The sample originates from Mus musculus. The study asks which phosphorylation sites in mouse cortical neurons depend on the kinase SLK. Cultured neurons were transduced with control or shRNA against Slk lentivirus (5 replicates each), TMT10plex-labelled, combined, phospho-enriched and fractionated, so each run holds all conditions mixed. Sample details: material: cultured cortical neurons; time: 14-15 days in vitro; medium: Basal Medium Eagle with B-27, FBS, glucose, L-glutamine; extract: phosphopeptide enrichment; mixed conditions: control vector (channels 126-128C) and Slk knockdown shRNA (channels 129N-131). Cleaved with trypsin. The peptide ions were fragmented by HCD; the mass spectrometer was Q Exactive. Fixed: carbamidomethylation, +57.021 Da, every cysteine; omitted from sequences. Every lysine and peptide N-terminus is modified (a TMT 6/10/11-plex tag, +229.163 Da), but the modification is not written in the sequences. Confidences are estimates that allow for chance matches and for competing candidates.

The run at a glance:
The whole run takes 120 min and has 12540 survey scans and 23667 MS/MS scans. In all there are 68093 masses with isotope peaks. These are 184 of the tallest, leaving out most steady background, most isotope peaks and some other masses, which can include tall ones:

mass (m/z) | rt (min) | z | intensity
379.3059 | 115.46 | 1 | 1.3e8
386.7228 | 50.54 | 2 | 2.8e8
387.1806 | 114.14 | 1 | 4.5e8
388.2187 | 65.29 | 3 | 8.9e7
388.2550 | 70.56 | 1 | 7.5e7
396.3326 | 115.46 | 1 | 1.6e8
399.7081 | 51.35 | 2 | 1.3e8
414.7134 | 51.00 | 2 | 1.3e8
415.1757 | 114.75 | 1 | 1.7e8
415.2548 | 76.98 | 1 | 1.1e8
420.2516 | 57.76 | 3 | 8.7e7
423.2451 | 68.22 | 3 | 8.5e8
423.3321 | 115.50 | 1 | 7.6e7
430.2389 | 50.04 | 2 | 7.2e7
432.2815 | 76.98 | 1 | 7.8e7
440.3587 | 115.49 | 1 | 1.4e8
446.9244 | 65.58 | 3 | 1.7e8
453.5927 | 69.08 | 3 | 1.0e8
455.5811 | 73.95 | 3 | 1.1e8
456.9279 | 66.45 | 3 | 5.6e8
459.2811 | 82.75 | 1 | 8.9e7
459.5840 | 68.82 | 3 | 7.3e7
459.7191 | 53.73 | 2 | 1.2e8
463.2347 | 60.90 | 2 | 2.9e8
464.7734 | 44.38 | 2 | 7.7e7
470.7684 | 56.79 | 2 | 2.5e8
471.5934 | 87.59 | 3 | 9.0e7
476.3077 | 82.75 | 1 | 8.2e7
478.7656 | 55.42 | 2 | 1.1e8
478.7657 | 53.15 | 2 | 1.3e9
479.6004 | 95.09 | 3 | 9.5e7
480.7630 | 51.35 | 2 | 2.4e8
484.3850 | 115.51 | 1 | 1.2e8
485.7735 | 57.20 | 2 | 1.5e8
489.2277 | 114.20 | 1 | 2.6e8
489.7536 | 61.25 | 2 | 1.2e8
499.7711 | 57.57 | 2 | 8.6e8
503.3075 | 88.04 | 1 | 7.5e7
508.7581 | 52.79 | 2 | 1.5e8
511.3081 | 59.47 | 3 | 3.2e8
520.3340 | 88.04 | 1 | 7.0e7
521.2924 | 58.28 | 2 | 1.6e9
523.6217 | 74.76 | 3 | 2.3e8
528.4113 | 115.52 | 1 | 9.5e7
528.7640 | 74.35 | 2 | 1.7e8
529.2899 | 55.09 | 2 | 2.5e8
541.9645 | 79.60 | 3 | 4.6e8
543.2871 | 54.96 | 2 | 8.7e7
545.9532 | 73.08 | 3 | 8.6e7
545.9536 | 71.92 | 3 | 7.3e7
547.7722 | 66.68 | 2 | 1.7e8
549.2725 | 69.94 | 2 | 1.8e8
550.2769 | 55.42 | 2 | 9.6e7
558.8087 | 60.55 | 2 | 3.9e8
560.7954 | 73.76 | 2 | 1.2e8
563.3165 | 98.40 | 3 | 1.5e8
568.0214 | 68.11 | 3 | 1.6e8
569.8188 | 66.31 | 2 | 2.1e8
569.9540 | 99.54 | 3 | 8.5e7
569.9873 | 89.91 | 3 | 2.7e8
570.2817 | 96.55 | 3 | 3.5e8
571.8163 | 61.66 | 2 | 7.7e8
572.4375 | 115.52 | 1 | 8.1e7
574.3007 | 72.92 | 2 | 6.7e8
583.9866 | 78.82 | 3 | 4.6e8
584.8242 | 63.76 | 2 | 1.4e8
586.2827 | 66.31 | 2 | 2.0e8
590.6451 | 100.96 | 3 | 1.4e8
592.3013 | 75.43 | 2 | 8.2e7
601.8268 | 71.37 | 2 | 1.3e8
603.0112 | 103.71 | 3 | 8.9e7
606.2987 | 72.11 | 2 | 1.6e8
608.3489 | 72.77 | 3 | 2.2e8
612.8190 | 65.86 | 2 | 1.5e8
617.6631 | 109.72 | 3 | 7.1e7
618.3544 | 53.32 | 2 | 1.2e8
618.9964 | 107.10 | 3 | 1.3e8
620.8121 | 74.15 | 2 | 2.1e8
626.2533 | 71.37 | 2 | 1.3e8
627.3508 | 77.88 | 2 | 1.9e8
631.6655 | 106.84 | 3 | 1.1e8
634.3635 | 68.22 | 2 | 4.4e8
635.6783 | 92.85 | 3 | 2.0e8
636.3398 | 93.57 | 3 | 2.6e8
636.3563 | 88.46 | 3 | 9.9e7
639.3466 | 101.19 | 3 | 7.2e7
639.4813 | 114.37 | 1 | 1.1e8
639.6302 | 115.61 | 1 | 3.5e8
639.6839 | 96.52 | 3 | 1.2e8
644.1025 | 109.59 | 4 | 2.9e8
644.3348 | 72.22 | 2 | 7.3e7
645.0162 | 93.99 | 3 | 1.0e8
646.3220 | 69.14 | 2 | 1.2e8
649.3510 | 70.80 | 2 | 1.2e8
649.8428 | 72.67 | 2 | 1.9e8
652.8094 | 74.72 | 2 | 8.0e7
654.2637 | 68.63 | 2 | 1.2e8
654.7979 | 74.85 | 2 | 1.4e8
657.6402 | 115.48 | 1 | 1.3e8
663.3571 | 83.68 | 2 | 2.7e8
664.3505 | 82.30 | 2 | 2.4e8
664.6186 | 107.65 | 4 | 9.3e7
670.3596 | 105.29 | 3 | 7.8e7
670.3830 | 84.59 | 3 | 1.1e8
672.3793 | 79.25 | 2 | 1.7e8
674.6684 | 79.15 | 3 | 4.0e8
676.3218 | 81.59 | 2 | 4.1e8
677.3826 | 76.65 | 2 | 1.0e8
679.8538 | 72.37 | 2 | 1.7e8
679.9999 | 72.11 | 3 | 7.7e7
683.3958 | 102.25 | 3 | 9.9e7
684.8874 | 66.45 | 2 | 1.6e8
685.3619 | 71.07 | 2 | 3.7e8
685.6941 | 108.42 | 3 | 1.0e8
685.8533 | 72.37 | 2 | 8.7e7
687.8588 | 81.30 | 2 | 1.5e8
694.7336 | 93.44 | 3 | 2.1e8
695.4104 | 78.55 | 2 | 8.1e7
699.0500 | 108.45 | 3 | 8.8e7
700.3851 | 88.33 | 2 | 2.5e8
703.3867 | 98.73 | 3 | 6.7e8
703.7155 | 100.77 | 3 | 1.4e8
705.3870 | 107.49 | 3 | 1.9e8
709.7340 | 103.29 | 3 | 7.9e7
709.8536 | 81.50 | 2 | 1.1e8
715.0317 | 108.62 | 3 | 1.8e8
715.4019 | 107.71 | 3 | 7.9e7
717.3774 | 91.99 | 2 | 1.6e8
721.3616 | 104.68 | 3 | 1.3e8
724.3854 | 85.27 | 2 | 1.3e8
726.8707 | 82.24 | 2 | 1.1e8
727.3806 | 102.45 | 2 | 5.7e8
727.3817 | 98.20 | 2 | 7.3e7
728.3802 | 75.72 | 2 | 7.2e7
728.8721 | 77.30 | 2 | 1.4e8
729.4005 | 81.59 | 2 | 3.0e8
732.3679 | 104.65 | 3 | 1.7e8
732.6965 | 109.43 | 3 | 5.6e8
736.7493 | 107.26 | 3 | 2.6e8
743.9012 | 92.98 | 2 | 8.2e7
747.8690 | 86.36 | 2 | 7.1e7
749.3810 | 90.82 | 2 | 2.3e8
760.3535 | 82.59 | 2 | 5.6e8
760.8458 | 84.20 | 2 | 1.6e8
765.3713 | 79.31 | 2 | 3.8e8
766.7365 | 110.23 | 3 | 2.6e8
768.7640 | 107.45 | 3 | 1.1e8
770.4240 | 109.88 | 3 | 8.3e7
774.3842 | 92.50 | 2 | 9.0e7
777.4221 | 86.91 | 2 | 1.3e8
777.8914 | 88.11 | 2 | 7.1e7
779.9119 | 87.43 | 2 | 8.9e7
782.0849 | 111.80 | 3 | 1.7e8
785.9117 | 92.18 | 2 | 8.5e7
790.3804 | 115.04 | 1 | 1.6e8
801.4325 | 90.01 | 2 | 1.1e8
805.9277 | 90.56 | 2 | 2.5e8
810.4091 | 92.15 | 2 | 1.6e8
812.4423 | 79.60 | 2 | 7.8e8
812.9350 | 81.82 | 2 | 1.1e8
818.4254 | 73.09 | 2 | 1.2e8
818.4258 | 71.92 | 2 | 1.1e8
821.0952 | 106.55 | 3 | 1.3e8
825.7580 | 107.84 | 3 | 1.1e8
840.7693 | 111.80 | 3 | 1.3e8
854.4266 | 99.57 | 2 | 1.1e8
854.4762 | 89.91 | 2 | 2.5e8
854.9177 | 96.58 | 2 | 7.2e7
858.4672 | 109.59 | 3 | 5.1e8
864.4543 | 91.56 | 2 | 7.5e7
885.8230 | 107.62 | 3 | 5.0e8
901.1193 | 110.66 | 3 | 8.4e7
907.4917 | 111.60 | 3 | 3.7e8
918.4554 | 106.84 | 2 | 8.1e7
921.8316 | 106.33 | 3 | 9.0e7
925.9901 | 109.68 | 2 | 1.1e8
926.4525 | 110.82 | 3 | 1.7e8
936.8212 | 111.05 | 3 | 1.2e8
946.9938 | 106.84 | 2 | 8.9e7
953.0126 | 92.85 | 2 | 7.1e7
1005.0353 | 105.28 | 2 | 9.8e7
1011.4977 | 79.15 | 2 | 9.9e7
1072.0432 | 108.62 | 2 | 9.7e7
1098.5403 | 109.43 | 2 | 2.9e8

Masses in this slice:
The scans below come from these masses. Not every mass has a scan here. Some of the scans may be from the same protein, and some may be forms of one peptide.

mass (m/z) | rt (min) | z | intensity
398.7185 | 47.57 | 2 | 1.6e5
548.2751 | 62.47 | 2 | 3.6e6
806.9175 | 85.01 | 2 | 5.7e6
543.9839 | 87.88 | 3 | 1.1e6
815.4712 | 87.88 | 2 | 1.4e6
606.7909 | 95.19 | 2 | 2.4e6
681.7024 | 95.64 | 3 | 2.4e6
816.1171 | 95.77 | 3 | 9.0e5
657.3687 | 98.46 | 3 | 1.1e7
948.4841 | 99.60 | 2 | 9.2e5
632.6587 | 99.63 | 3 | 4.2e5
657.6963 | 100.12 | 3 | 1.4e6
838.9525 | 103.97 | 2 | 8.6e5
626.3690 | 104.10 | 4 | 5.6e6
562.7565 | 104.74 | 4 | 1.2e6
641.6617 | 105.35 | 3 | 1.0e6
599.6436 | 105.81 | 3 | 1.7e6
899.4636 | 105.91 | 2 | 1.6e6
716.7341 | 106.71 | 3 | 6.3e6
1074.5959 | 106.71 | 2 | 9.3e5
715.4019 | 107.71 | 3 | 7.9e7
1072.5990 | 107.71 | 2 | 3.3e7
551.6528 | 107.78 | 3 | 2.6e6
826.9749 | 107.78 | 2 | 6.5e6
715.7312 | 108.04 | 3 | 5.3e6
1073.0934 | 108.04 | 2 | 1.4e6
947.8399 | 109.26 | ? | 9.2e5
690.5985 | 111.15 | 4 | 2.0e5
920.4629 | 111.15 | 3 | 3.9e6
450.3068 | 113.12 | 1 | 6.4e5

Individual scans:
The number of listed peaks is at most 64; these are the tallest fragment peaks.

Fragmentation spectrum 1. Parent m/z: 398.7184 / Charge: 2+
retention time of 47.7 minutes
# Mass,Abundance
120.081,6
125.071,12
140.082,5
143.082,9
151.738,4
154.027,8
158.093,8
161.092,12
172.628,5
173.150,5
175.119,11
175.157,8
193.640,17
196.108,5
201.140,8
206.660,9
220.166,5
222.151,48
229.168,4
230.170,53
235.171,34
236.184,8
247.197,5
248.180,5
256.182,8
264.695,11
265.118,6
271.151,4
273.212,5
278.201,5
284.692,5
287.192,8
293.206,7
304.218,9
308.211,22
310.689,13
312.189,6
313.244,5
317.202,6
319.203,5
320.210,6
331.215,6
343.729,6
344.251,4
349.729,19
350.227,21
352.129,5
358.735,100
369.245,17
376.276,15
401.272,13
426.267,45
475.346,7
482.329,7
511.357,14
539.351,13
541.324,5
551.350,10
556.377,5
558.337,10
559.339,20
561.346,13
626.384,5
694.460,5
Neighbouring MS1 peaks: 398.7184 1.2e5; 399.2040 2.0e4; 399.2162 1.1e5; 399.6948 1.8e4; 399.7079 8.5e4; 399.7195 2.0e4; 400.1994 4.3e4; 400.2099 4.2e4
Shortlist: no peptide assigned

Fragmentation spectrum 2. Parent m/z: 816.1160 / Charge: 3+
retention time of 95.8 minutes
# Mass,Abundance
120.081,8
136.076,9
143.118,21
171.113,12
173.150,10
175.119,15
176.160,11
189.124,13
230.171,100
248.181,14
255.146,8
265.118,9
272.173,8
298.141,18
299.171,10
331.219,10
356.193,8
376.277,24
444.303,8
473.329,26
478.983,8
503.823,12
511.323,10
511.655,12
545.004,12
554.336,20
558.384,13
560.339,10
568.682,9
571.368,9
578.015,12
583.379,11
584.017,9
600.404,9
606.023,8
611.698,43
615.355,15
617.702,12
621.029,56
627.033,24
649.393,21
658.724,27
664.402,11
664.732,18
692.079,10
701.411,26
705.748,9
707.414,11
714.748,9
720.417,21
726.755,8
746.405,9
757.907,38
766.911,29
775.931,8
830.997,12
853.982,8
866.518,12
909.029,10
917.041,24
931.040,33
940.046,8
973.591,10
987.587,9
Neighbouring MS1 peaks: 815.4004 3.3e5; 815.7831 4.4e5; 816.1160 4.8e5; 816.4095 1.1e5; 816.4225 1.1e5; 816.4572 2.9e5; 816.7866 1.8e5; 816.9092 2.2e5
Shortlist:
1. TLRPLS[Phospho]HAKSEAELQGLG with an M+1 precursor [uncertain]
2. TLRPLSHAKS[Phospho]EAELQGLG with an M+1 precursor [uncertain]
The fragments leave the site open.
Marked peaks (best match):
- y2-H2O+, 171.113
- y2+, 189.124
- intact tag, 230.171
- b1+, 331.219
- y4-H2O+, 356.193
- b2+, 444.303
- b3-NH3+, 583.379
- b3+, 600.404
- b11-H3PO4++, 830.997
- b12-H3PO4++, 866.518
- b13-H3PO4++, 931.040
- b14-H3PO4++, 987.587

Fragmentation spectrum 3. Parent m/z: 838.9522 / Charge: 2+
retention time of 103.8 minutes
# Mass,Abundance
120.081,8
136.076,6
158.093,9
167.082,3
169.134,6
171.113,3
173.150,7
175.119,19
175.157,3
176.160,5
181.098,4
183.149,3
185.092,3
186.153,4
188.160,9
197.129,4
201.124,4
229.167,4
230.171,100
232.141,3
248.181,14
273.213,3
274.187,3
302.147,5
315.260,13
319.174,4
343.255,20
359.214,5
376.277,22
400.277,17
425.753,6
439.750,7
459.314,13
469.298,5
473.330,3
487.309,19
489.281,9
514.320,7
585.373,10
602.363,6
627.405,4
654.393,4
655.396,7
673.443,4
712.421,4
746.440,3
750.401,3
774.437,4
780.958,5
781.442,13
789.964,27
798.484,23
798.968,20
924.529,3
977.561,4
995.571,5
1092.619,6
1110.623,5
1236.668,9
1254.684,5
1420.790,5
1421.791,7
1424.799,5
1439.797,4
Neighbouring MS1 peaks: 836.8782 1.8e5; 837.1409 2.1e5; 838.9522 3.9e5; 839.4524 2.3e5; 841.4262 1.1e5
Shortlist:
1. LGSPAGS[Phospho]PVLGISGR [secure]
Marked peaks:
- y1-NH3+, 158.093
- internal SP-H2O, 167.082
- internal PV-CO, 169.134
- internal LG, 171.113
- y1+, 175.119
- internal SP, 185.092
- internal PV, 197.129
- internal IS, 201.124
- intact tag, 230.171
- y2+, 232.141
- y3-NH3+, 302.147
- a1+, 315.260
- y3+, 319.174
- b1+, 343.255
- b2+, 400.277
- a3+, 459.314
- b3-H2O+, 469.298
- b3+, 487.309
- y5+, 489.281
- y6+, 602.363
- a5+, 627.405
- b5+, 655.396
- b6+, 712.421
- b7-H3PO4+, 781.442
- parent-H3PO4++, 789.964
- y8+, 798.484
- y10-H3PO4+, 924.529
- b9-H3PO4+, 977.561
- y11-H3PO4+, 995.571
- y12-H3PO4+, 1092.619
- y14-H3PO4+, 1236.668

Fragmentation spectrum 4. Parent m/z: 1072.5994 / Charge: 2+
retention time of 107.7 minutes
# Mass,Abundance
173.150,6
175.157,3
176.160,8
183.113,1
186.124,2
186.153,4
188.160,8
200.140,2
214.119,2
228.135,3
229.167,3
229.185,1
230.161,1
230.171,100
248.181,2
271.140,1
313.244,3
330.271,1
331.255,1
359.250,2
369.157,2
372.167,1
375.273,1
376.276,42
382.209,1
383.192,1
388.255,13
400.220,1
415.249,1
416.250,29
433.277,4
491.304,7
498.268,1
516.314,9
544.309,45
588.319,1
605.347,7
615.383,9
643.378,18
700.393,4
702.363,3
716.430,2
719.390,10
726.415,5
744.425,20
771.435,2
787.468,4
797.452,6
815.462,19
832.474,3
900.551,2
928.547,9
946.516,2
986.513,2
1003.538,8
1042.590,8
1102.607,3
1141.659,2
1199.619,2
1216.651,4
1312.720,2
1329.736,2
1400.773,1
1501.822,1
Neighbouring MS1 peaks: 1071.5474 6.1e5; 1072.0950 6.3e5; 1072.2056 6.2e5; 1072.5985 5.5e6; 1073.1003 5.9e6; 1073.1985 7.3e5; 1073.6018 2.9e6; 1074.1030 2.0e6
Shortlist:
1. WQVTAINVGNINNDK [secure]
Marked peaks:
- internal NV-CO, 186.124
- internal QV-CO, 200.140
- internal NV, 214.119
- internal QV, 228.135
- intact tag, 230.171
- internal NVG, 271.140
- y1-NH3+, 359.250
- y1+, 376.276
- a1+, 388.255
- internal QVTA, 400.220
- b1+, 416.250
- y2+, 491.304
- a2+, 516.314
- b2+, 544.309
- y3-NH3+, 588.319
- y3+, 605.347
- a3+, 615.383
- b3+, 643.378
- y4-NH3+, 702.363
- a4+, 716.430
- y4+, 719.390
- b4-H2O+, 726.415
- b4+, 744.425
- a5+, 787.468
- b5-H2O+, 797.452
- b5+, 815.462
- y5+, 832.474
- a6+, 900.551
- b6+, 928.547
- y6+, 946.516
- y7-NH3+, 986.513
- y7+, 1003.538
- b7+, 1042.590
- y8+, 1102.607
- b8+, 1141.659
- y9-NH3+, 1199.619
- y9+, 1216.651
- b10+, 1312.720
- y10+, 1329.736
- y11+, 1400.773
- y12+, 1501.822

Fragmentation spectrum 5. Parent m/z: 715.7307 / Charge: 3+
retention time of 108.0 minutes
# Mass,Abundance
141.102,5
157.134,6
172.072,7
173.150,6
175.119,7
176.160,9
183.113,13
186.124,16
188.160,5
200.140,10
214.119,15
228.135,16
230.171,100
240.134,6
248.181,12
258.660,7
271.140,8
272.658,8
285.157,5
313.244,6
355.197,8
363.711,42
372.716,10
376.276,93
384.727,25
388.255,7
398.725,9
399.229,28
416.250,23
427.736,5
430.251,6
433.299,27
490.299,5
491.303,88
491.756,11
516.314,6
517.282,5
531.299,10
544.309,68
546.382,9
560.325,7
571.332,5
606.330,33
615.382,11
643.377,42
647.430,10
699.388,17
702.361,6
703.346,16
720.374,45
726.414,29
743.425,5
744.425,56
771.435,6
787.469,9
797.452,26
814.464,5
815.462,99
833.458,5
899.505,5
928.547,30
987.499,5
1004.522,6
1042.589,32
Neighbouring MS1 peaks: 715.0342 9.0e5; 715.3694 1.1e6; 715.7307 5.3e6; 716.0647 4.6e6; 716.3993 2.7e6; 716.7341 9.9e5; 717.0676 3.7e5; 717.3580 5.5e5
Compared with scan 4, the neutral mass is about 0.99 Da heavier. Shared peaks include scan 4's b2+, b3+, b4+, b5+, b6+, b7+, y1+ and y2+. Shifted by that mass: that scan's y3+ to 606.330, y4+ to 720.374, y5+ to 833.458, y7+ to 1004.522.
Shortlist:
1. WQVTAINVGNINN[Deamidated]DK [secure]
Marked peaks:
- internal GN, 172.072
- internal NV-CO, 186.124
- internal QV-CO, 200.140
- internal NV, 214.119
- internal QV, 228.135
- intact tag, 230.171
- internal NVG, 271.140
- internal GNI, 285.157
- y1+, 376.276
- a1+, 388.255
- b1+, 416.250
- y2+, 491.303
- a2+, 516.314
- b2+, 544.309
- y3+, 606.330
- a3+, 615.382
- b3+, 643.377
- y4-H2O+, 702.361
- y4-NH3+, 703.346
- y4+, 720.374
- b4-H2O+, 726.414
- b4+, 744.425
- a5+, 787.469
- b5-H2O+, 797.452
- b5+, 815.462
- y5+, 833.458
- b6+, 928.547
- y7-NH3+, 987.499
- y7+, 1004.522
- b7+, 1042.589

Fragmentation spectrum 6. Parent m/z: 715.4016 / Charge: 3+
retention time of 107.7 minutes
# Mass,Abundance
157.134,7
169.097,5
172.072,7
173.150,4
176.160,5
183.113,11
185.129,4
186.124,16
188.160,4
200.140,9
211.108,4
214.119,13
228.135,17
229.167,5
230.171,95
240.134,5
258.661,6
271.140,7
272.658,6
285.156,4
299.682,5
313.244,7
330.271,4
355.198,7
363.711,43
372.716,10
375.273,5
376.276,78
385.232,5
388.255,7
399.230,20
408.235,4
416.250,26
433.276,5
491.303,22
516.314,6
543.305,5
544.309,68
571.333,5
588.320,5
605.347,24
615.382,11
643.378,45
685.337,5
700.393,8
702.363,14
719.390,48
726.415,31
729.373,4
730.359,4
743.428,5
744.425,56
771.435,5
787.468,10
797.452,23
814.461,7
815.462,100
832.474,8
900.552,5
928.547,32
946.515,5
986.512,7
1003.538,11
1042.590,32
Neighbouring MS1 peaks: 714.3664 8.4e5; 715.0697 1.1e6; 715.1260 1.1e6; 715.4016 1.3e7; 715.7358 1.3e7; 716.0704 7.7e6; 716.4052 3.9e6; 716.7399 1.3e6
The same neutral mass as scan 4, in a different charge state and at about the same time. Recurring here: scan 4's b7+, y1+, y2+, y3+, y4+, y5+, y6+ and y7+.
Shortlist:
1. WQVTAINVGNINNDK [secure]
Marked peaks:
- internal AI-CO, 157.134
- internal GN, 172.072
- internal AI, 185.129
- internal NV-CO, 186.124
- internal QV-CO, 200.140
- internal NV, 214.119
- internal QV, 228.135
- intact tag, 230.171
- internal NVG, 271.140
- internal GNI, 285.156
- y1+, 376.276
- a1+, 388.255
- b1+, 416.250
- y2+, 491.303
- a2+, 516.314
- b2+, 544.309
- y3-NH3+, 588.320
- y3+, 605.347
- a3+, 615.382
- b3+, 643.378
- y4-NH3+, 702.363
- y4+, 719.390
- b4-H2O+, 726.415
- b4+, 744.425
- a5+, 787.468
- b5-H2O+, 797.452
- y5-H2O+, 814.461
- b5+, 815.462
- y5+, 832.474
- a6+, 900.552
- b6+, 928.547
- y6+, 946.515
- y7-NH3+, 986.512
- y7+, 1003.538
- b7+, 1042.590

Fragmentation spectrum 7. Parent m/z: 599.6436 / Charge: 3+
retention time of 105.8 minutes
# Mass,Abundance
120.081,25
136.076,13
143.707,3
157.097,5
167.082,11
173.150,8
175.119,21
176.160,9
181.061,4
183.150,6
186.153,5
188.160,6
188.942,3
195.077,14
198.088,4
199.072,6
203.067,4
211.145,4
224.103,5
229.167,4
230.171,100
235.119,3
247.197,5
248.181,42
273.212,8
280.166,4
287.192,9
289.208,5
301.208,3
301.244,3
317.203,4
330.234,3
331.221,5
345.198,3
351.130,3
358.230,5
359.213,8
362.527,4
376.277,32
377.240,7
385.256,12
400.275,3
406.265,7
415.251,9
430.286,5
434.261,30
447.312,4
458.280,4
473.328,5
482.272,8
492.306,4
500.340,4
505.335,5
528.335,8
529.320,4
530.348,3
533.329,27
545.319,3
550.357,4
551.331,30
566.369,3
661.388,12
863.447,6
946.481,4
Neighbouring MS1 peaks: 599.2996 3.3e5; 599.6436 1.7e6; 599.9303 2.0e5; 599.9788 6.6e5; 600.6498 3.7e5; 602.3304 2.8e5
Shortlist:
1. GFVQSDTALPS[Phospho]PIR [probable]
Marked peaks:
- F immonium, 120.081
- y1+, 175.119
- intact tag, 230.171
- b1+, 287.192
- y3+, 385.256
- a2+, 406.265
- b2+, 434.261
- a3+, 505.335
- b3+, 533.329
- y5-H3PO4+, 551.331
- b4+, 661.388
- b6+, 863.447
- b7-H2O+, 946.481

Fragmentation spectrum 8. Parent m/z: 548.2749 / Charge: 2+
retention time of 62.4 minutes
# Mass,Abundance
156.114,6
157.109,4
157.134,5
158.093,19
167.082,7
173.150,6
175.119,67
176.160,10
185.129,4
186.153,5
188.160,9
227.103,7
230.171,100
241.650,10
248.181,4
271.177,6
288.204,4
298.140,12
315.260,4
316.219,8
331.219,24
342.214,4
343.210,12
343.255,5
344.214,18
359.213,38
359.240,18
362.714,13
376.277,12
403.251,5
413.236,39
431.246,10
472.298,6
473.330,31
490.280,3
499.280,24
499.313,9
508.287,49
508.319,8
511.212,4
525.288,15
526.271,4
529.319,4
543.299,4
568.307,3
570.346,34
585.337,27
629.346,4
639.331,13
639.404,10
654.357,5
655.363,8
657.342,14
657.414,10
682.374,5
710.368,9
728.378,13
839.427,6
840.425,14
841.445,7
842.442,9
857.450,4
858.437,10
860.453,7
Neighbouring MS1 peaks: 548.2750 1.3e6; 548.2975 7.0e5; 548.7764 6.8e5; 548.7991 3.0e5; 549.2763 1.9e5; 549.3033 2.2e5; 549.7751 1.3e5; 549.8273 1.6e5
Shortlist:
1. NS[Phospho]PEALR [secure]
Marked peaks:
- y1-H2O+, 157.109
- y1-NH3+, 158.093
- y1+, 175.119
- intact tag, 230.171
- y2-NH3+, 271.177
- y2+, 288.204
- internal PEA, 298.140
- a1+, 316.219
- y3-NH3+, 342.214
- b1+, 344.214
- y3+, 359.240
- b2-H3PO4+, 413.236
- b2+, 511.212
- y5-NH3+, 568.307
- y5+, 585.337
- b4-H3PO4+, 639.331
- y6-H3PO4+, 654.357
- b5-H3PO4+, 710.368

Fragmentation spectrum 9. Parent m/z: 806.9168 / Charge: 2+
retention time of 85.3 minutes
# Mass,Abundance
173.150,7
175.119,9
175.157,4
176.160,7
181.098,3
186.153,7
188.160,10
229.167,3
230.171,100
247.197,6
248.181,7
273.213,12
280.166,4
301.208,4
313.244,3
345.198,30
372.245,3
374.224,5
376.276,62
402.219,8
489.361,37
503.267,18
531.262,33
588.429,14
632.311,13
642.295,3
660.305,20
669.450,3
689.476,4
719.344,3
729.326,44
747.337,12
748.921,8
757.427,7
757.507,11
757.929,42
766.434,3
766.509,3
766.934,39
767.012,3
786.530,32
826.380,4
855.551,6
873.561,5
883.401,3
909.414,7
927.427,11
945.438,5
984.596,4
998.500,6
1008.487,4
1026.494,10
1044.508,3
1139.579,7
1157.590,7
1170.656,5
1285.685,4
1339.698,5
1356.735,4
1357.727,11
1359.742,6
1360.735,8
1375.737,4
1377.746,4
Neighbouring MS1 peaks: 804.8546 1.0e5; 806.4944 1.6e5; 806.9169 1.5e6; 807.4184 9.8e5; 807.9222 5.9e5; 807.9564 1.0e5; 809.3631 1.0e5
Shortlist:
1. DGEES[Phospho]PTVLK [secure]
Marked peaks:
- intact tag, 230.171
- b1+, 345.198
- a2+, 374.224
- y1+, 376.276
- b2+, 402.219
- y2+, 489.361
- a3+, 503.267
- b3+, 531.262
- y3+, 588.429
- a4+, 632.311
- b4-H2O+, 642.295
- b4+, 660.305
- y4+, 689.476
- b5-H3PO4+, 729.326
- parent-H3PO4++, 757.929
- y5+, 786.530
- b6-H3PO4+, 826.380
- y6-H3PO4+, 855.551
- b7-H3PO4+, 927.427
- y7-H3PO4+, 984.596
- b8-H3PO4+, 1026.494
- b9-H3PO4+, 1139.579
- y9-H3PO4+, 1170.656

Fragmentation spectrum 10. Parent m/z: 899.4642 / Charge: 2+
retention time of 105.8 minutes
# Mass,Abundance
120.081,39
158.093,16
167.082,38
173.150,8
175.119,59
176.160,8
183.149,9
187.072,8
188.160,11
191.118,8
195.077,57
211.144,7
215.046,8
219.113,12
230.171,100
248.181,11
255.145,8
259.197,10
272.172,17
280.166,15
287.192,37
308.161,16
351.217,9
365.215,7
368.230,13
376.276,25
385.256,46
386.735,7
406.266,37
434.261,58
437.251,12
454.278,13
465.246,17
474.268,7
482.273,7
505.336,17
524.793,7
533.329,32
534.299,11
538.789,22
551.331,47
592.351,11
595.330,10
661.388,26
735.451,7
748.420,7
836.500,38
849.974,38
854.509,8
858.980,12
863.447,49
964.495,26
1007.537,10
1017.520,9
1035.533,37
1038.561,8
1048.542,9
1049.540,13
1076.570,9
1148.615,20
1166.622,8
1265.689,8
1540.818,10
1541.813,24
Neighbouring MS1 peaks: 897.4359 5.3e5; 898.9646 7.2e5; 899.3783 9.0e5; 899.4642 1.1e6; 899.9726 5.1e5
Shortlist:
1. GFVQSDTALPS[Phospho]PIR with an M+1 precursor [secure]
Marked peaks:
- F immonium, 120.081
- y1-NH3+, 158.093
- y1+, 175.119
- internal LP-CO, 183.149
- internal LP, 211.144
- intact tag, 230.171
- a1+, 259.197
- b1+, 287.192
- y3-NH3+, 368.230
- y3+, 385.256
- a2+, 406.266
- b2+, 434.261
- y4-H3PO4+, 454.278
- a3+, 505.336
- b3+, 533.329
- y5-H3PO4+, 551.331
- b4+, 661.388
- y7-H3PO4+, 735.451
- b5+, 748.420
- y8-H3PO4+, 836.500
- parent-H3PO4++, 849.974
- b6+, 863.447
- b7+, 964.495
- a8+, 1007.537
- b8-H2O+, 1017.520
- b8+, 1035.533
- y10-H3PO4+, 1038.561
- b9+, 1148.615
- y11-H3PO4+, 1166.622
- y12-H3PO4+, 1265.689

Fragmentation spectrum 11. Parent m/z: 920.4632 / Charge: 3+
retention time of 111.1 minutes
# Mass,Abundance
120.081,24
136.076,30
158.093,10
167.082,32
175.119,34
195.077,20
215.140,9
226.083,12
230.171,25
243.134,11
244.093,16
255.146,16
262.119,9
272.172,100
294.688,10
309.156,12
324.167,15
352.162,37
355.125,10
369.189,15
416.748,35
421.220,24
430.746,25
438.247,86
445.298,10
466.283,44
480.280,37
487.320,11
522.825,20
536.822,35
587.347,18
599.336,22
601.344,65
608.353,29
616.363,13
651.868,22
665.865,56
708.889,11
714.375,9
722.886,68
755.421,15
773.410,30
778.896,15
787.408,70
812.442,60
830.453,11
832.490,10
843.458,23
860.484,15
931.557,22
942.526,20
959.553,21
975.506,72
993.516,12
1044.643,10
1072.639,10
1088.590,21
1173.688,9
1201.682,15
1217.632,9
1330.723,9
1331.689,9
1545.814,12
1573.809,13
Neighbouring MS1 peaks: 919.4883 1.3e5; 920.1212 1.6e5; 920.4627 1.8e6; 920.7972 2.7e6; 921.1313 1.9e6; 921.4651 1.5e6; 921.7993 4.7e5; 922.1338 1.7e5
Shortlist:
1. TREPFVLEENEIYGFGLPS[Phospho]PR [secure]
Marked peaks:
- F immonium, 120.081
- Y immonium, 136.076
- y1-NH3+, 158.093
- y1+, 175.119
- internal LE-CO, 215.140
- internal EN-H2O, 226.083
- intact tag, 230.171
- internal LE, 243.134
- internal EN, 244.093
- y2-NH3+, 255.146
- internal GFG, 262.119
- y2+, 272.172
- b5++, 430.746
- y4-H3PO4+, 438.247
- b6++, 480.280
- b2+, 487.320
- b7++, 536.822
- b3-NH3+, 599.336
- b8++, 601.344
- y6-H3PO4+, 608.353
- b3+, 616.363
- b9++, 665.865
- b10-NH3++, 714.375
- b10++, 722.886
- y7-H3PO4+, 755.421
- b11-NH3++, 778.896
- b11++, 787.408
- y8-H3PO4+, 812.442
- a5+, 832.490
- b5-NH3+, 843.458
- b5+, 860.484
- a6+, 931.557
- b6-NH3+, 942.526
- b6+, 959.553
- y9-H3PO4+, 975.506
- a7+, 1044.643
- b7+, 1072.639
- y10-H3PO4+, 1088.590
- a8+, 1173.688
- b8+, 1201.682
- y11-H3PO4+, 1217.632
- b9+, 1330.723
- y12-H3PO4+, 1331.689
- a11+, 1545.814
- b11+, 1573.809

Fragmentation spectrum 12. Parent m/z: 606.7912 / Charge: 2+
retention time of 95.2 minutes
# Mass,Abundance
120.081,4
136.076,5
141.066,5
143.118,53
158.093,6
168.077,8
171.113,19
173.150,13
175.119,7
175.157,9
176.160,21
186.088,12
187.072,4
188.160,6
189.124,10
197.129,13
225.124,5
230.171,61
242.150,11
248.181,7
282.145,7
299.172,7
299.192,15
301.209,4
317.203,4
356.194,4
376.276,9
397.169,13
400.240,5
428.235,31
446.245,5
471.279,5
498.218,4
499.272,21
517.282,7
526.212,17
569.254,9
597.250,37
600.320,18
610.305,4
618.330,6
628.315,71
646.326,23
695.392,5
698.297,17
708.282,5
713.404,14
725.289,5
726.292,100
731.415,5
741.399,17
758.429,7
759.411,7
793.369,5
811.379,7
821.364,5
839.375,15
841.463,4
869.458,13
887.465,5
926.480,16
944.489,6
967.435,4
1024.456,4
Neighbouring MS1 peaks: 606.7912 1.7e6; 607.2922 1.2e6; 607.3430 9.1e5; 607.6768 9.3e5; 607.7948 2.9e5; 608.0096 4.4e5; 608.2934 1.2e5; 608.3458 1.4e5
Shortlist:
1. S[Phospho]EAELQGLG [secure]
Marked peaks:
- internal QG-CO, 158.093
- y2-H2O+, 171.113
- internal QG, 186.088
- y2+, 189.124
- intact tag, 230.171
- internal LQ, 242.150
- internal LQG, 299.172
- y4-H2O+, 356.194
- b1+, 397.169
- b2-H3PO4+, 428.235
- a2+, 498.218
- b3-H3PO4+, 499.272
- b2+, 526.212
- a3+, 569.254
- b3+, 597.250
- b4-H3PO4+, 628.315
- a4+, 698.297
- b4-H2O+, 708.282
- b4+, 726.292
- b5-H3PO4+, 741.399
- a5+, 811.379
- b5-H2O+, 821.364
- b5+, 839.375
- b6-H3PO4+, 869.458
- b7-H3PO4+, 926.480
- b6+, 967.435
- b7+, 1024.456

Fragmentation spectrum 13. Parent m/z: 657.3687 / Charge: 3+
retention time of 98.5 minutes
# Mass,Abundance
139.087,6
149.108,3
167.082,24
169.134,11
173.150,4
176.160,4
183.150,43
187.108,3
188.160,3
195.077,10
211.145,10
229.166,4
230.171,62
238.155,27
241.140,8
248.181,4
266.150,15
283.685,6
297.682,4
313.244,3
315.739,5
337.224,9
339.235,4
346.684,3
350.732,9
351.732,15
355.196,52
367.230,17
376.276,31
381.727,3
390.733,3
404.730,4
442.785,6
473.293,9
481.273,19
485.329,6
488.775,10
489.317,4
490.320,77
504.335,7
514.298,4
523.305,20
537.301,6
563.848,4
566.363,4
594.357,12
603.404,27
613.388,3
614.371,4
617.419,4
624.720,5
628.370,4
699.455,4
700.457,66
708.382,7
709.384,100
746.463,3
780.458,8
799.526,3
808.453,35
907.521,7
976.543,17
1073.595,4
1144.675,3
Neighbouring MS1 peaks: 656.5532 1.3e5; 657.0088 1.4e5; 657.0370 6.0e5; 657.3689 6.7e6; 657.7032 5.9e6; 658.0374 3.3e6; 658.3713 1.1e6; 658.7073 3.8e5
Shortlist:
1. HNLDVVS[Phospho]PVPINK [secure]
Marked peaks:
- internal PI-CO, 183.150
- internal PI, 211.145
- intact tag, 230.171
- b2++, 241.140
- b3++, 297.682
- a1+, 339.235
- b4-NH3++, 346.684
- y4++, 350.732
- b4++, 355.196
- b1+, 367.230
- y1+, 376.276
- b5++, 404.730
- y2-NH3+, 473.293
- b2+, 481.273
- b7-H3PO4++, 488.775
- y2+, 490.320
- b8-H3PO4++, 537.301
- a3+, 566.363
- b3+, 594.357
- y3+, 603.404
- y4+, 700.457
- b4+, 709.384
- a5+, 780.458
- y5+, 799.526
- b5+, 808.453
- b6+, 907.521
- b7-H3PO4+, 976.543
- b8-H3PO4+, 1073.595

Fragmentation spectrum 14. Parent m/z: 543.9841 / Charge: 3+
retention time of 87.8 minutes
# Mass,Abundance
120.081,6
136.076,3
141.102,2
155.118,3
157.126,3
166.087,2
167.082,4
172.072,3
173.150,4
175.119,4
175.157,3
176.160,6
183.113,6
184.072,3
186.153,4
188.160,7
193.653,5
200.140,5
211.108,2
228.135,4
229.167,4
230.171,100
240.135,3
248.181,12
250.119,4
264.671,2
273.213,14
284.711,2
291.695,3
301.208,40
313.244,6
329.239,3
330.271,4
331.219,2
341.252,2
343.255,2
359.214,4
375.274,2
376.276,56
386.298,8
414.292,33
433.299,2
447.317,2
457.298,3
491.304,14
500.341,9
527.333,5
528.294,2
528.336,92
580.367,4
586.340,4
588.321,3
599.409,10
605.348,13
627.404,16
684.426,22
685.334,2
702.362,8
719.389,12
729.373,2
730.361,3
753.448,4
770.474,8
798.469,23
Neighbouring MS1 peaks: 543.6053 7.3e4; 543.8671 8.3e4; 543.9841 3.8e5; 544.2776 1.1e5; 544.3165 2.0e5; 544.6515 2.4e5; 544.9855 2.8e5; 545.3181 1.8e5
Compared with scan 6, this peptide measures about 514.25 Da lighter. Recurring here: scan 6's y1+, y2+, y3+ and y4+. Shifted by that mass: scan 6's b5+ to 301.208 (b1+ here), b6+ to 414.292 (b2+ here), b7+ to 528.336 (b3+ here).
Shortlist:
1. AINVGNINNDK [secure]
Marked peaks:
- internal GN, 172.072
- internal IN-CO, 200.140
- internal IN, 228.135
- intact tag, 230.171
- a1+, 273.213
- b1+, 301.208
- y1+, 376.276
- a2+, 386.298
- b2+, 414.292
- y2+, 491.304
- a3+, 500.341
- b3+, 528.336
- y3-NH3+, 588.321
- a4+, 599.409
- y3+, 605.348
- b4+, 627.404
- b5+, 684.426
- y4-NH3+, 702.362
- y4+, 719.389
- a6+, 770.474
- b6+, 798.469

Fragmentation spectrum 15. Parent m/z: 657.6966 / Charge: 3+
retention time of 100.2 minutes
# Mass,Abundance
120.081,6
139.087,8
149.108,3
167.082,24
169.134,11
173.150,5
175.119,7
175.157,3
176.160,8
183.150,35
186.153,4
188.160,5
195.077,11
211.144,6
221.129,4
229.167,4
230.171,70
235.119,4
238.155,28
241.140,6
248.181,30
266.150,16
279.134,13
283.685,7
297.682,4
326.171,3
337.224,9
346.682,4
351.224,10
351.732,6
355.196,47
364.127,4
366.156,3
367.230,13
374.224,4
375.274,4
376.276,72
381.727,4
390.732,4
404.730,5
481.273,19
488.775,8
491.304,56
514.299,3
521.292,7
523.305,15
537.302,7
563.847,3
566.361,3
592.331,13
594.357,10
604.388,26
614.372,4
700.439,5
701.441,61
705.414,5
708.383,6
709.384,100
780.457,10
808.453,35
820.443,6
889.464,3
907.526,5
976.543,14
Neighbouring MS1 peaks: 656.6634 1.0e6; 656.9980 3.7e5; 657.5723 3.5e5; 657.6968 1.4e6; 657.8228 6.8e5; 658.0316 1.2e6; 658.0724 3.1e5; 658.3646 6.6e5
Compared with scan 13, the neutral mass is about 0.98 Da heavier. The peaks in common include that scan's b3+, b3++, b4+, b4++, b5+, b5++, b6+ and y1+. Moved by the same mass, divided by the ion's charge: scan 13's y2+ to 491.304, y3+ to 604.388, y4+ to 701.441, y4++ to 351.224.
Shortlist:
1. HNLDVVS[Phospho]PVPIN[Deamidated]K [probable]
Marked peaks:
- internal PI-CO, 183.150
- internal PI, 211.144
- intact tag, 230.171
- b2++, 241.140
- b3++, 297.682
- internal PIN[Deamidated], 326.171
- b4-NH3++, 346.682
- y4++, 351.224
- b4++, 355.196
- internal VS[Phospho]P, 364.127
- b1+, 367.230
- y1+, 376.276
- b5++, 404.730
- b2+, 481.273
- b7-H3PO4++, 488.775
- y2+, 491.304
- b8-H3PO4++, 537.302
- a3+, 566.361
- b3+, 594.357
- y3+, 604.388
- y4+, 701.441
- b4+, 709.384
- a5+, 780.457
- b5+, 808.453
- b6+, 907.526
- b7-H3PO4+, 976.543

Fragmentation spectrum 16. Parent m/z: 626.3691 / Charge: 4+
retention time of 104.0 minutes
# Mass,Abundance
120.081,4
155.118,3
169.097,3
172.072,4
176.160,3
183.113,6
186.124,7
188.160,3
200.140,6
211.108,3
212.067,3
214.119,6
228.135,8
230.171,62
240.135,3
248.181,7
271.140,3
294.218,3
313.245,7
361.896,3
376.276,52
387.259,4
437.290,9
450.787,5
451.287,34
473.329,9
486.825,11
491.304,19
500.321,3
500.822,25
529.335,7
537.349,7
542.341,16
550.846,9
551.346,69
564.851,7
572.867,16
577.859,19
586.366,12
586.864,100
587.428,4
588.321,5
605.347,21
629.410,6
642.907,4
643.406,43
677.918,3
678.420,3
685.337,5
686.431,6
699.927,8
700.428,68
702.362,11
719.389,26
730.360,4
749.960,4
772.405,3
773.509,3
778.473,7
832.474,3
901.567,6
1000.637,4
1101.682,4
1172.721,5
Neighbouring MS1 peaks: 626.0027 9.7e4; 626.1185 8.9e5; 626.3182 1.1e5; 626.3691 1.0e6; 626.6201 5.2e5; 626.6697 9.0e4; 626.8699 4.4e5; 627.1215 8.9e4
Shortlist:
1. KWQVTAINVGNINNDK with an M+1 precursor [secure]
Marked peaks:
- internal GN, 172.072
- internal NV-CO, 186.124
- internal QV-CO, 200.140
- internal NV, 214.119
- internal QV, 228.135
- intact tag, 230.171
- internal NVG, 271.140
- b1++, 294.218
- y1+, 376.276
- b2++, 387.259
- b3++, 451.287
- y2+, 491.304
- b4++, 500.822
- b5-H2O++, 542.341
- b5++, 551.346
- b6-H2O++, 577.859
- b6++, 586.864
- b1+, 587.428
- y3-NH3+, 588.321
- y3+, 605.347
- b7++, 643.406
- b8++, 700.428
- y4-NH3+, 702.362
- y4+, 719.389
- b9++, 749.960
- b2+, 773.509
- b10++, 778.473
- y5+, 832.474
- b3+, 901.567
- b4+, 1000.637
- b5+, 1101.682
- b6+, 1172.721

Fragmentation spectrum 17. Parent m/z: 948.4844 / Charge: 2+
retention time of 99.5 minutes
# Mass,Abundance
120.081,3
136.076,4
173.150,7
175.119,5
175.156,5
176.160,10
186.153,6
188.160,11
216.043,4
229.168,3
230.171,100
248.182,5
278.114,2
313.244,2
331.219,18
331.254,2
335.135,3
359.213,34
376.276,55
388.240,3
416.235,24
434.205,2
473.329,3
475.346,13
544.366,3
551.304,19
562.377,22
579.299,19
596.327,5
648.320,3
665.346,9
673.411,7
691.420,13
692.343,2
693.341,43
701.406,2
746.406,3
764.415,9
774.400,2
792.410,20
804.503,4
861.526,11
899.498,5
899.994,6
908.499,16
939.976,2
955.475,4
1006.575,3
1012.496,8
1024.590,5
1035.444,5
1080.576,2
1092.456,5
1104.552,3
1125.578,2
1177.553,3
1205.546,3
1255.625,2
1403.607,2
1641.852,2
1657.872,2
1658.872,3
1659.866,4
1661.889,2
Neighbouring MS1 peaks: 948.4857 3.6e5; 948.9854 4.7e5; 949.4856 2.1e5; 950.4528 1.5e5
Shortlist:
1. EGYNVY[Phospho]GIESVK [secure]
Marked peaks:
- Y immonium, 136.076
- Y(ph) immonium, 216.043
- intact tag, 230.171
- internal YN, 278.114
- a1+, 331.219
- internal GYN, 335.135
- b1+, 359.213
- y1+, 376.276
- a2+, 388.240
- b2+, 416.235
- internal GYNV, 434.205
- y2+, 475.346
- y3-H2O+, 544.366
- a3+, 551.304
- y3+, 562.377
- b3+, 579.299
- a4+, 665.346
- y4-H2O+, 673.411
- y4+, 691.420
- b4+, 693.341
- a5+, 764.415
- b5-H2O+, 774.400
- b5+, 792.410
- y5+, 804.503
- y6+, 861.526
- parent-H3PO4++, 899.498
- parent-H3PO4++ isotope, 899.994
- parent-NH3++, 939.976
- b6+, 1035.444
- b7+, 1092.456
- y7+, 1104.552
- a8+, 1177.553
- b8+, 1205.546
- b10-H2O+, 1403.607

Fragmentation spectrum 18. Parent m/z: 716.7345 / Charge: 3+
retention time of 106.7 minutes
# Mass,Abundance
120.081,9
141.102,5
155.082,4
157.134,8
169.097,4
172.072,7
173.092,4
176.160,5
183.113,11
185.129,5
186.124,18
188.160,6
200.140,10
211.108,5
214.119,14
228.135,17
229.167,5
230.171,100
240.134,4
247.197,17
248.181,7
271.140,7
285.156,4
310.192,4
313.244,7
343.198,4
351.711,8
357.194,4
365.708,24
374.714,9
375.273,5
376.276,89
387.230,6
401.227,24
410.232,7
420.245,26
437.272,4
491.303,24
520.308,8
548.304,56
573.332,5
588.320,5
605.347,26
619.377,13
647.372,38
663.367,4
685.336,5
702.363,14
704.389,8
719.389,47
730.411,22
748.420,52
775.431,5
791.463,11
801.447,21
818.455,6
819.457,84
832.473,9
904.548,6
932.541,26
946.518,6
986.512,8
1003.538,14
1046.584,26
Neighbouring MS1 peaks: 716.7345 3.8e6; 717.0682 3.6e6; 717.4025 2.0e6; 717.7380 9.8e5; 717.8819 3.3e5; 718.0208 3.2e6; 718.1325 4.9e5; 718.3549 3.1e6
Relative to scan 4, this peptide measures about 4.00 Da heavier. The peaks in common include scan 4's y1+, y2+, y3+, y4+, y5+, y6+ and y7+. Moved by the same mass: that scan's b1+ to 420.245, b2+ to 548.304, b3+ to 647.372, b4+ to 748.420, b5+ to 819.457.
Shortlist:
1. W[Trp->Kynurenin]QVTAINVGNINNDK [probable]
Marked peaks:
- internal TA-H2O, 155.082
- internal AI-CO, 157.134
- internal GN, 172.072
- internal TA, 173.092
- internal AI, 185.129
- internal NV-CO, 186.124
- internal QV-CO, 200.140
- internal NV, 214.119
- internal QV, 228.135
- intact tag, 230.171
- internal NVG, 271.140
- internal GNI, 285.156
- y1+, 376.276
- b1+, 420.245
- y2+, 491.303
- a2+, 520.308
- b2+, 548.304
- y3-NH3+, 588.320
- y3+, 605.347
- a3+, 619.377
- b3+, 647.372
- y4-NH3+, 702.363
- y4+, 719.389
- b4-H2O+, 730.411
- b4+, 748.420
- a5+, 791.463
- b5-H2O+, 801.447
- b5+, 819.457
- y5+, 832.473
- a6+, 904.548
- b6+, 932.541
- y6+, 946.518
- y7-NH3+, 986.512
- y7+, 1003.538
- b7+, 1046.584

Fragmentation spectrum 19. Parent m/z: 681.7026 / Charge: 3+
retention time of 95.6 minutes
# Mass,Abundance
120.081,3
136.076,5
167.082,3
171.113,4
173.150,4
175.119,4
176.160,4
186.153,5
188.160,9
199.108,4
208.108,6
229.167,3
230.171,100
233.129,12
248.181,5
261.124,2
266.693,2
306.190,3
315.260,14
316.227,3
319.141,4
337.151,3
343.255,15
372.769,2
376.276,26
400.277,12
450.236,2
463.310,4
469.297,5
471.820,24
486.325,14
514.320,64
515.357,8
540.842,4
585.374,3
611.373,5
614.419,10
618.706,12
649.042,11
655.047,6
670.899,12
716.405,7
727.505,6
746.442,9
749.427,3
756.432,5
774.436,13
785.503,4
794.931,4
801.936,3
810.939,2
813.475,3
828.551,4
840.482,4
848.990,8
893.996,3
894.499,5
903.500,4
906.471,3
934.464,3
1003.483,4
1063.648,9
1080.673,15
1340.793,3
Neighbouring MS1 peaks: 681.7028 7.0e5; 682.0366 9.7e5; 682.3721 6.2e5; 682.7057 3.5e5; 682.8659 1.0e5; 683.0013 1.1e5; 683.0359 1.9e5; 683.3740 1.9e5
Shortlist:
1. LGNPYCS[Phospho]PTLVRK [secure]
Marked peaks:
- Y immonium, 136.076
- internal PT-CO, 171.113
- internal PT, 199.108
- intact tag, 230.171
- internal PY-CO, 233.129
- internal PY, 261.124
- y2++, 266.693
- a1+, 315.260
- y3++, 316.227
- b1+, 343.255
- y4++, 372.769
- y1+, 376.276
- b2+, 400.277
- y6-NH3++, 463.310
- y6++, 471.820
- a3+, 486.325
- b3+, 514.320
- b4+, 611.373
- y3-NH3+, 614.419
- parent-H3PO4+++, 649.042
- y10-H3PO4++, 716.405
- y4-NH3+, 727.505
- a5+, 746.442
- b5-H2O+, 756.432
- b5+, 774.436
- y12-H3PO4++, 801.936
- y5-NH3+, 828.551
- a6+, 906.471
- b6+, 934.464
- b7-H3PO4+, 1003.483

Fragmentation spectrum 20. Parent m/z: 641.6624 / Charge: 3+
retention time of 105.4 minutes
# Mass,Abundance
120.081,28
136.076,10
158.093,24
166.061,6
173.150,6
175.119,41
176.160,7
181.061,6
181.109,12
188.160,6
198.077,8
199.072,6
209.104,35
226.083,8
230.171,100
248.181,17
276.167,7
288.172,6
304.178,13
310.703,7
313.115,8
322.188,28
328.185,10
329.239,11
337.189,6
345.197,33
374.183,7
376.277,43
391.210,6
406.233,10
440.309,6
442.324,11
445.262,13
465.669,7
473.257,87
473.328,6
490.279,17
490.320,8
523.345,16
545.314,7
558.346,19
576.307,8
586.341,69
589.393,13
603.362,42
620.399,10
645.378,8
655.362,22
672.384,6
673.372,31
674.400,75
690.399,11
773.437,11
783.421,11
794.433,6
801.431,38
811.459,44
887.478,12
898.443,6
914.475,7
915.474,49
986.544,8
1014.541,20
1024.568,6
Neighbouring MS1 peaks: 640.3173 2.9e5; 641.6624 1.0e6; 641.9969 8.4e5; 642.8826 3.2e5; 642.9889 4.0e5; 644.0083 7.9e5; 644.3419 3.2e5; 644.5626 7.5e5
Shortlist:
1. DQLSQNVHALVS[Phospho]FR [secure]
Marked peaks:
- F immonium, 120.081
- y1-NH3+, 158.093
- y1+, 175.119
- internal HA-CO, 181.109
- internal HA, 209.104
- intact tag, 230.171
- y2-H2O+, 304.178
- y2+, 322.188
- b1+, 345.197
- y3-H3PO4+, 391.210
- y7-H3PO4++, 406.233
- a2+, 445.262
- b2+, 473.257
- y4-H3PO4+, 490.279
- a3+, 558.346
- b8++, 576.307
- b3+, 586.341
- y5-H3PO4+, 603.362
- a4+, 645.378
- b4-H2O+, 655.362
- b4+, 673.372
- y6-H3PO4+, 674.400
- a5+, 773.437
- b5-H2O+, 783.421
- b5+, 801.431
- y7-H3PO4+, 811.459
- a6+, 887.478
- b6-NH3+, 898.443
- b6+, 915.474
- a7+, 986.544
- b7+, 1014.541
- y9-H3PO4+, 1024.568

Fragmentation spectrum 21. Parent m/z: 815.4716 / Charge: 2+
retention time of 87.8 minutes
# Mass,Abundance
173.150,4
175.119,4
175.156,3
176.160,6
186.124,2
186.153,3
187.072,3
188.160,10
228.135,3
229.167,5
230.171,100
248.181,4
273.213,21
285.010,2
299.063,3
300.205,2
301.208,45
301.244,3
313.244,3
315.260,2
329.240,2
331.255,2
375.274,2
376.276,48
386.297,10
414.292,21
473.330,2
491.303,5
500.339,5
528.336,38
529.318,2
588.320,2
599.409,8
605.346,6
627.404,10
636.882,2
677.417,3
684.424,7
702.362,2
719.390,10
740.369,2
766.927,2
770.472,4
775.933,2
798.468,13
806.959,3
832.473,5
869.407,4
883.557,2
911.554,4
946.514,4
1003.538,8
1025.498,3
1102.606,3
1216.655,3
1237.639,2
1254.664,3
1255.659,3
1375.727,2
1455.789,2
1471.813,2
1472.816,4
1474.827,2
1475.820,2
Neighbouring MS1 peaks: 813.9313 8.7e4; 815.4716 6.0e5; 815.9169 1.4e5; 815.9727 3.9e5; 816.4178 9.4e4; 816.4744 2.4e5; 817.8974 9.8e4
The same neutral mass as scan 14, at another charge and at about the same time. Recurring here: scan 14's b3+, b4+, b5+, b6+, y1+, y2+, y3+ and y4+.
Shortlist:
1. AINVGNINNDK [secure]
Marked peaks:
- internal IN, 228.135
- intact tag, 230.171
- a1+, 273.213
- b1+, 301.208
- y1+, 376.276
- a2+, 386.297
- b2+, 414.292
- y2+, 491.303
- a3+, 500.339
- b3+, 528.336
- y3-NH3+, 588.320
- a4+, 599.409
- y3+, 605.346
- b4+, 627.404
- b5+, 684.424
- y4-NH3+, 702.362
- y4+, 719.390
- a6+, 770.472
- b6+, 798.468
- parent-NH3++, 806.959
- y5+, 832.473
- a7+, 883.557
- b7+, 911.554
- y6+, 946.514
- y7+, 1003.538
- y8+, 1102.606
- y9+, 1216.655
- b10-NH3+, 1237.639
- b10+, 1254.664
- b10+ isotope, 1255.659

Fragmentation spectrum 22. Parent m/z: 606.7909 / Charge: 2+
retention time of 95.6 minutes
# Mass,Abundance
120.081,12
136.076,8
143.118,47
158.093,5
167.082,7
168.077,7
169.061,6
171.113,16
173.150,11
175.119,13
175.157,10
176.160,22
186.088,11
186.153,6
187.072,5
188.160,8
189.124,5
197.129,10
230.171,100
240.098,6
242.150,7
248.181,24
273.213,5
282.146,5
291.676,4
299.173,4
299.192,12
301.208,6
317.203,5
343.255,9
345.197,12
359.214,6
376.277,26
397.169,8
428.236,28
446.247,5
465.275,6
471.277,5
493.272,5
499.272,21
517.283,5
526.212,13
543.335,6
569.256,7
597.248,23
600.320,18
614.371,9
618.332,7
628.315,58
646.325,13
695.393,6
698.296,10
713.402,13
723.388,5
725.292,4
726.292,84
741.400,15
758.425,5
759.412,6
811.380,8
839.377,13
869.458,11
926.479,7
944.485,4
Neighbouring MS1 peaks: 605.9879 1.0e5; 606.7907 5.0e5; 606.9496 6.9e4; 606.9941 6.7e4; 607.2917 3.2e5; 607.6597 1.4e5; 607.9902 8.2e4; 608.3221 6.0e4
The same precursor as scan 12 and at about the same time. Recurring here: scan 12's b1+, b2+, b3+, b4+, b5+ and y2+.
Shortlist:
1. S[Phospho]EAELQGLG [secure]
Marked peaks:
- y2-H2O+, 171.113
- y2+, 189.124
- intact tag, 230.171
- internal LQG, 299.173
- b1+, 397.169
- b2-H3PO4+, 428.236
- b3-H3PO4+, 499.272
- b2+, 526.212
- a3+, 569.256
- b3+, 597.248
- b4-H3PO4+, 628.315
- a4+, 698.296
- b4+, 726.292
- b5-H3PO4+, 741.400
- a5+, 811.380
- b5+, 839.377
- b6-H3PO4+, 869.458
- b7-H3PO4+, 926.479

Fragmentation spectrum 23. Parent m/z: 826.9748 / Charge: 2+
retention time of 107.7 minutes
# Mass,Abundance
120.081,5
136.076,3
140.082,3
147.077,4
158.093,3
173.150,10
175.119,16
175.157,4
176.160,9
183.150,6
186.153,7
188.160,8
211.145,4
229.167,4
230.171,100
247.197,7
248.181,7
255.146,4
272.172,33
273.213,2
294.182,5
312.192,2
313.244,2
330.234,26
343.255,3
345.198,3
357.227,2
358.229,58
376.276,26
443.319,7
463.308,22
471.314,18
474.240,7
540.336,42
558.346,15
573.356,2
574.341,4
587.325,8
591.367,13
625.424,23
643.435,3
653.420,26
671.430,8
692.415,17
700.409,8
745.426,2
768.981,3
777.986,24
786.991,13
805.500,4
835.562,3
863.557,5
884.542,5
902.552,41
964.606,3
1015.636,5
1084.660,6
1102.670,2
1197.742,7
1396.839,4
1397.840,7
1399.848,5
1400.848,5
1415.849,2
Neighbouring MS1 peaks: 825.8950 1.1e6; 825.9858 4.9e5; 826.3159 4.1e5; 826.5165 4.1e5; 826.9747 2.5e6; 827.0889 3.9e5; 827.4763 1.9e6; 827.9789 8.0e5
Shortlist:
1. QLS[Phospho]LPLTQSK [secure]
Marked peaks:
- internal LP-CO, 183.150
- internal LP, 211.145
- intact tag, 230.171
- internal PLT-H2O, 294.182
- internal PLT, 312.192
- a1+, 330.234
- b1+, 358.229
- y1+, 376.276
- a2+, 443.319
- y2+, 463.308
- b2+, 471.314
- b3-H3PO4+, 540.336
- y3-H2O+, 573.356
- y3-NH3+, 574.341
- y3+, 591.367
- b4-H3PO4+, 653.420
- y4+, 692.415
- parent-H3PO4++, 777.986
- y5+, 805.500
- b6-H3PO4+, 863.557
- y6-H2O+, 884.542
- y6+, 902.552
- b7-H3PO4+, 964.606
- y7+, 1015.636
- y8-H3PO4+, 1084.660
- y9-H3PO4+, 1197.742

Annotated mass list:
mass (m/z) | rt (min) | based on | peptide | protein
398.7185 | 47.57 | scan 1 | not assigned | -
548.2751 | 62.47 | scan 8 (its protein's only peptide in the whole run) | NS[Phospho]PEALR | Elovl1 (rests on one peptide)
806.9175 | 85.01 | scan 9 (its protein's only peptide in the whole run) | DGEES[Phospho]PTVLK | Slc22a5 (rests on one peptide)
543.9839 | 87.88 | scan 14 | AINVGNINNDK | Gria2
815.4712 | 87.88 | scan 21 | AINVGNINNDK | Gria2
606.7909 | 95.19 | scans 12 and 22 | S[Phospho]EAELQGLG | Sh2d5
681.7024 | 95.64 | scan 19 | LGNPYCS[Phospho]PTLVRK | Sh2d5
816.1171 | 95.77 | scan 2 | TLRPLS[Phospho]HAKSEAELQGLG with an M+1 precursor (site uncertain) | Sh2d5
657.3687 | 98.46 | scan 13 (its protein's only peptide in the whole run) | HNLDVVS[Phospho]PVPINK | Arhgap5 (rests on one peptide)
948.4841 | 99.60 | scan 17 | EGYNVY[Phospho]GIESVK | Gria2
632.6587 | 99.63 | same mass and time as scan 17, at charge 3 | EGYNVY[Phospho]GIESVK | Gria2
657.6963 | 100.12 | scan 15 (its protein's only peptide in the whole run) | HNLDVVS[Phospho]PVPIN[Deamidated]K | Arhgap5 (rests on one peptide)
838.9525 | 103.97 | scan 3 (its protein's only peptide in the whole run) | LGSPAGS[Phospho]PVLGISGR | Dgkq (rests on one peptide)
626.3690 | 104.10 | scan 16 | KWQVTAINVGNINNDK with an M+1 precursor | Gria2
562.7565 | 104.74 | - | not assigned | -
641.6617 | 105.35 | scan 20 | DQLSQNVHALVS[Phospho]FR | Sh2d5
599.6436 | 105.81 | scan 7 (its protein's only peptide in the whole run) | GFVQSDTALPS[Phospho]PIR | Zdhhc18 (rests on one peptide)
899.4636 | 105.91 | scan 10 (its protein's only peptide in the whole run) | GFVQSDTALPS[Phospho]PIR with an M+1 precursor | Zdhhc18 (rests on one peptide)
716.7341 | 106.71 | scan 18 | W[Trp->Kynurenin]QVTAINVGNINNDK | Gria2
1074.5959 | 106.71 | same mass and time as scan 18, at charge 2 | W[Trp->Kynurenin]QVTAINVGNINNDK | Gria2
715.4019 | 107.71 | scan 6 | WQVTAINVGNINNDK | Gria2
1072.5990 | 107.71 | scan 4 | WQVTAINVGNINNDK | Gria2
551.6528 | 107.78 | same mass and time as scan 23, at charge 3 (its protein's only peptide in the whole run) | QLS[Phospho]LPLTQSK | Mtmr12 (rests on one peptide)
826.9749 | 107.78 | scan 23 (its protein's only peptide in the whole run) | QLS[Phospho]LPLTQSK | Mtmr12 (rests on one peptide)
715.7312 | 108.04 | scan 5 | WQVTAINVGNINN[Deamidated]DK | Gria2
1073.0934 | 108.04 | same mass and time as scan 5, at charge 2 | WQVTAINVGNINN[Deamidated]DK | Gria2
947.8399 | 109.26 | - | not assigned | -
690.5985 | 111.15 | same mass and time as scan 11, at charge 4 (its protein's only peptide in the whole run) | TREPFVLEENEIYGFGLPS[Phospho]PR | Vps13d (rests on one peptide)
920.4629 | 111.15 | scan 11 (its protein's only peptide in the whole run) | TREPFVLEENEIYGFGLPS[Phospho]PR | Vps13d (rests on one peptide)
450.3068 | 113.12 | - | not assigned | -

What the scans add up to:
- Scans 2, 12, 19, 20 and 22: 4 peptides of SH2 domain-containing protein 5 (Sh2d5, Q8JZW5). These scans cover residues 189-202, 231-243 and 412-429 of its 429 residues.
- Scans 4, 5, 6, 14, 16, 17, 18 and 21: 4 peptides of Glutamate receptor 2 (Gria2, P23819). These scans cover residues 172-187 and 871-882 of its 883 residues.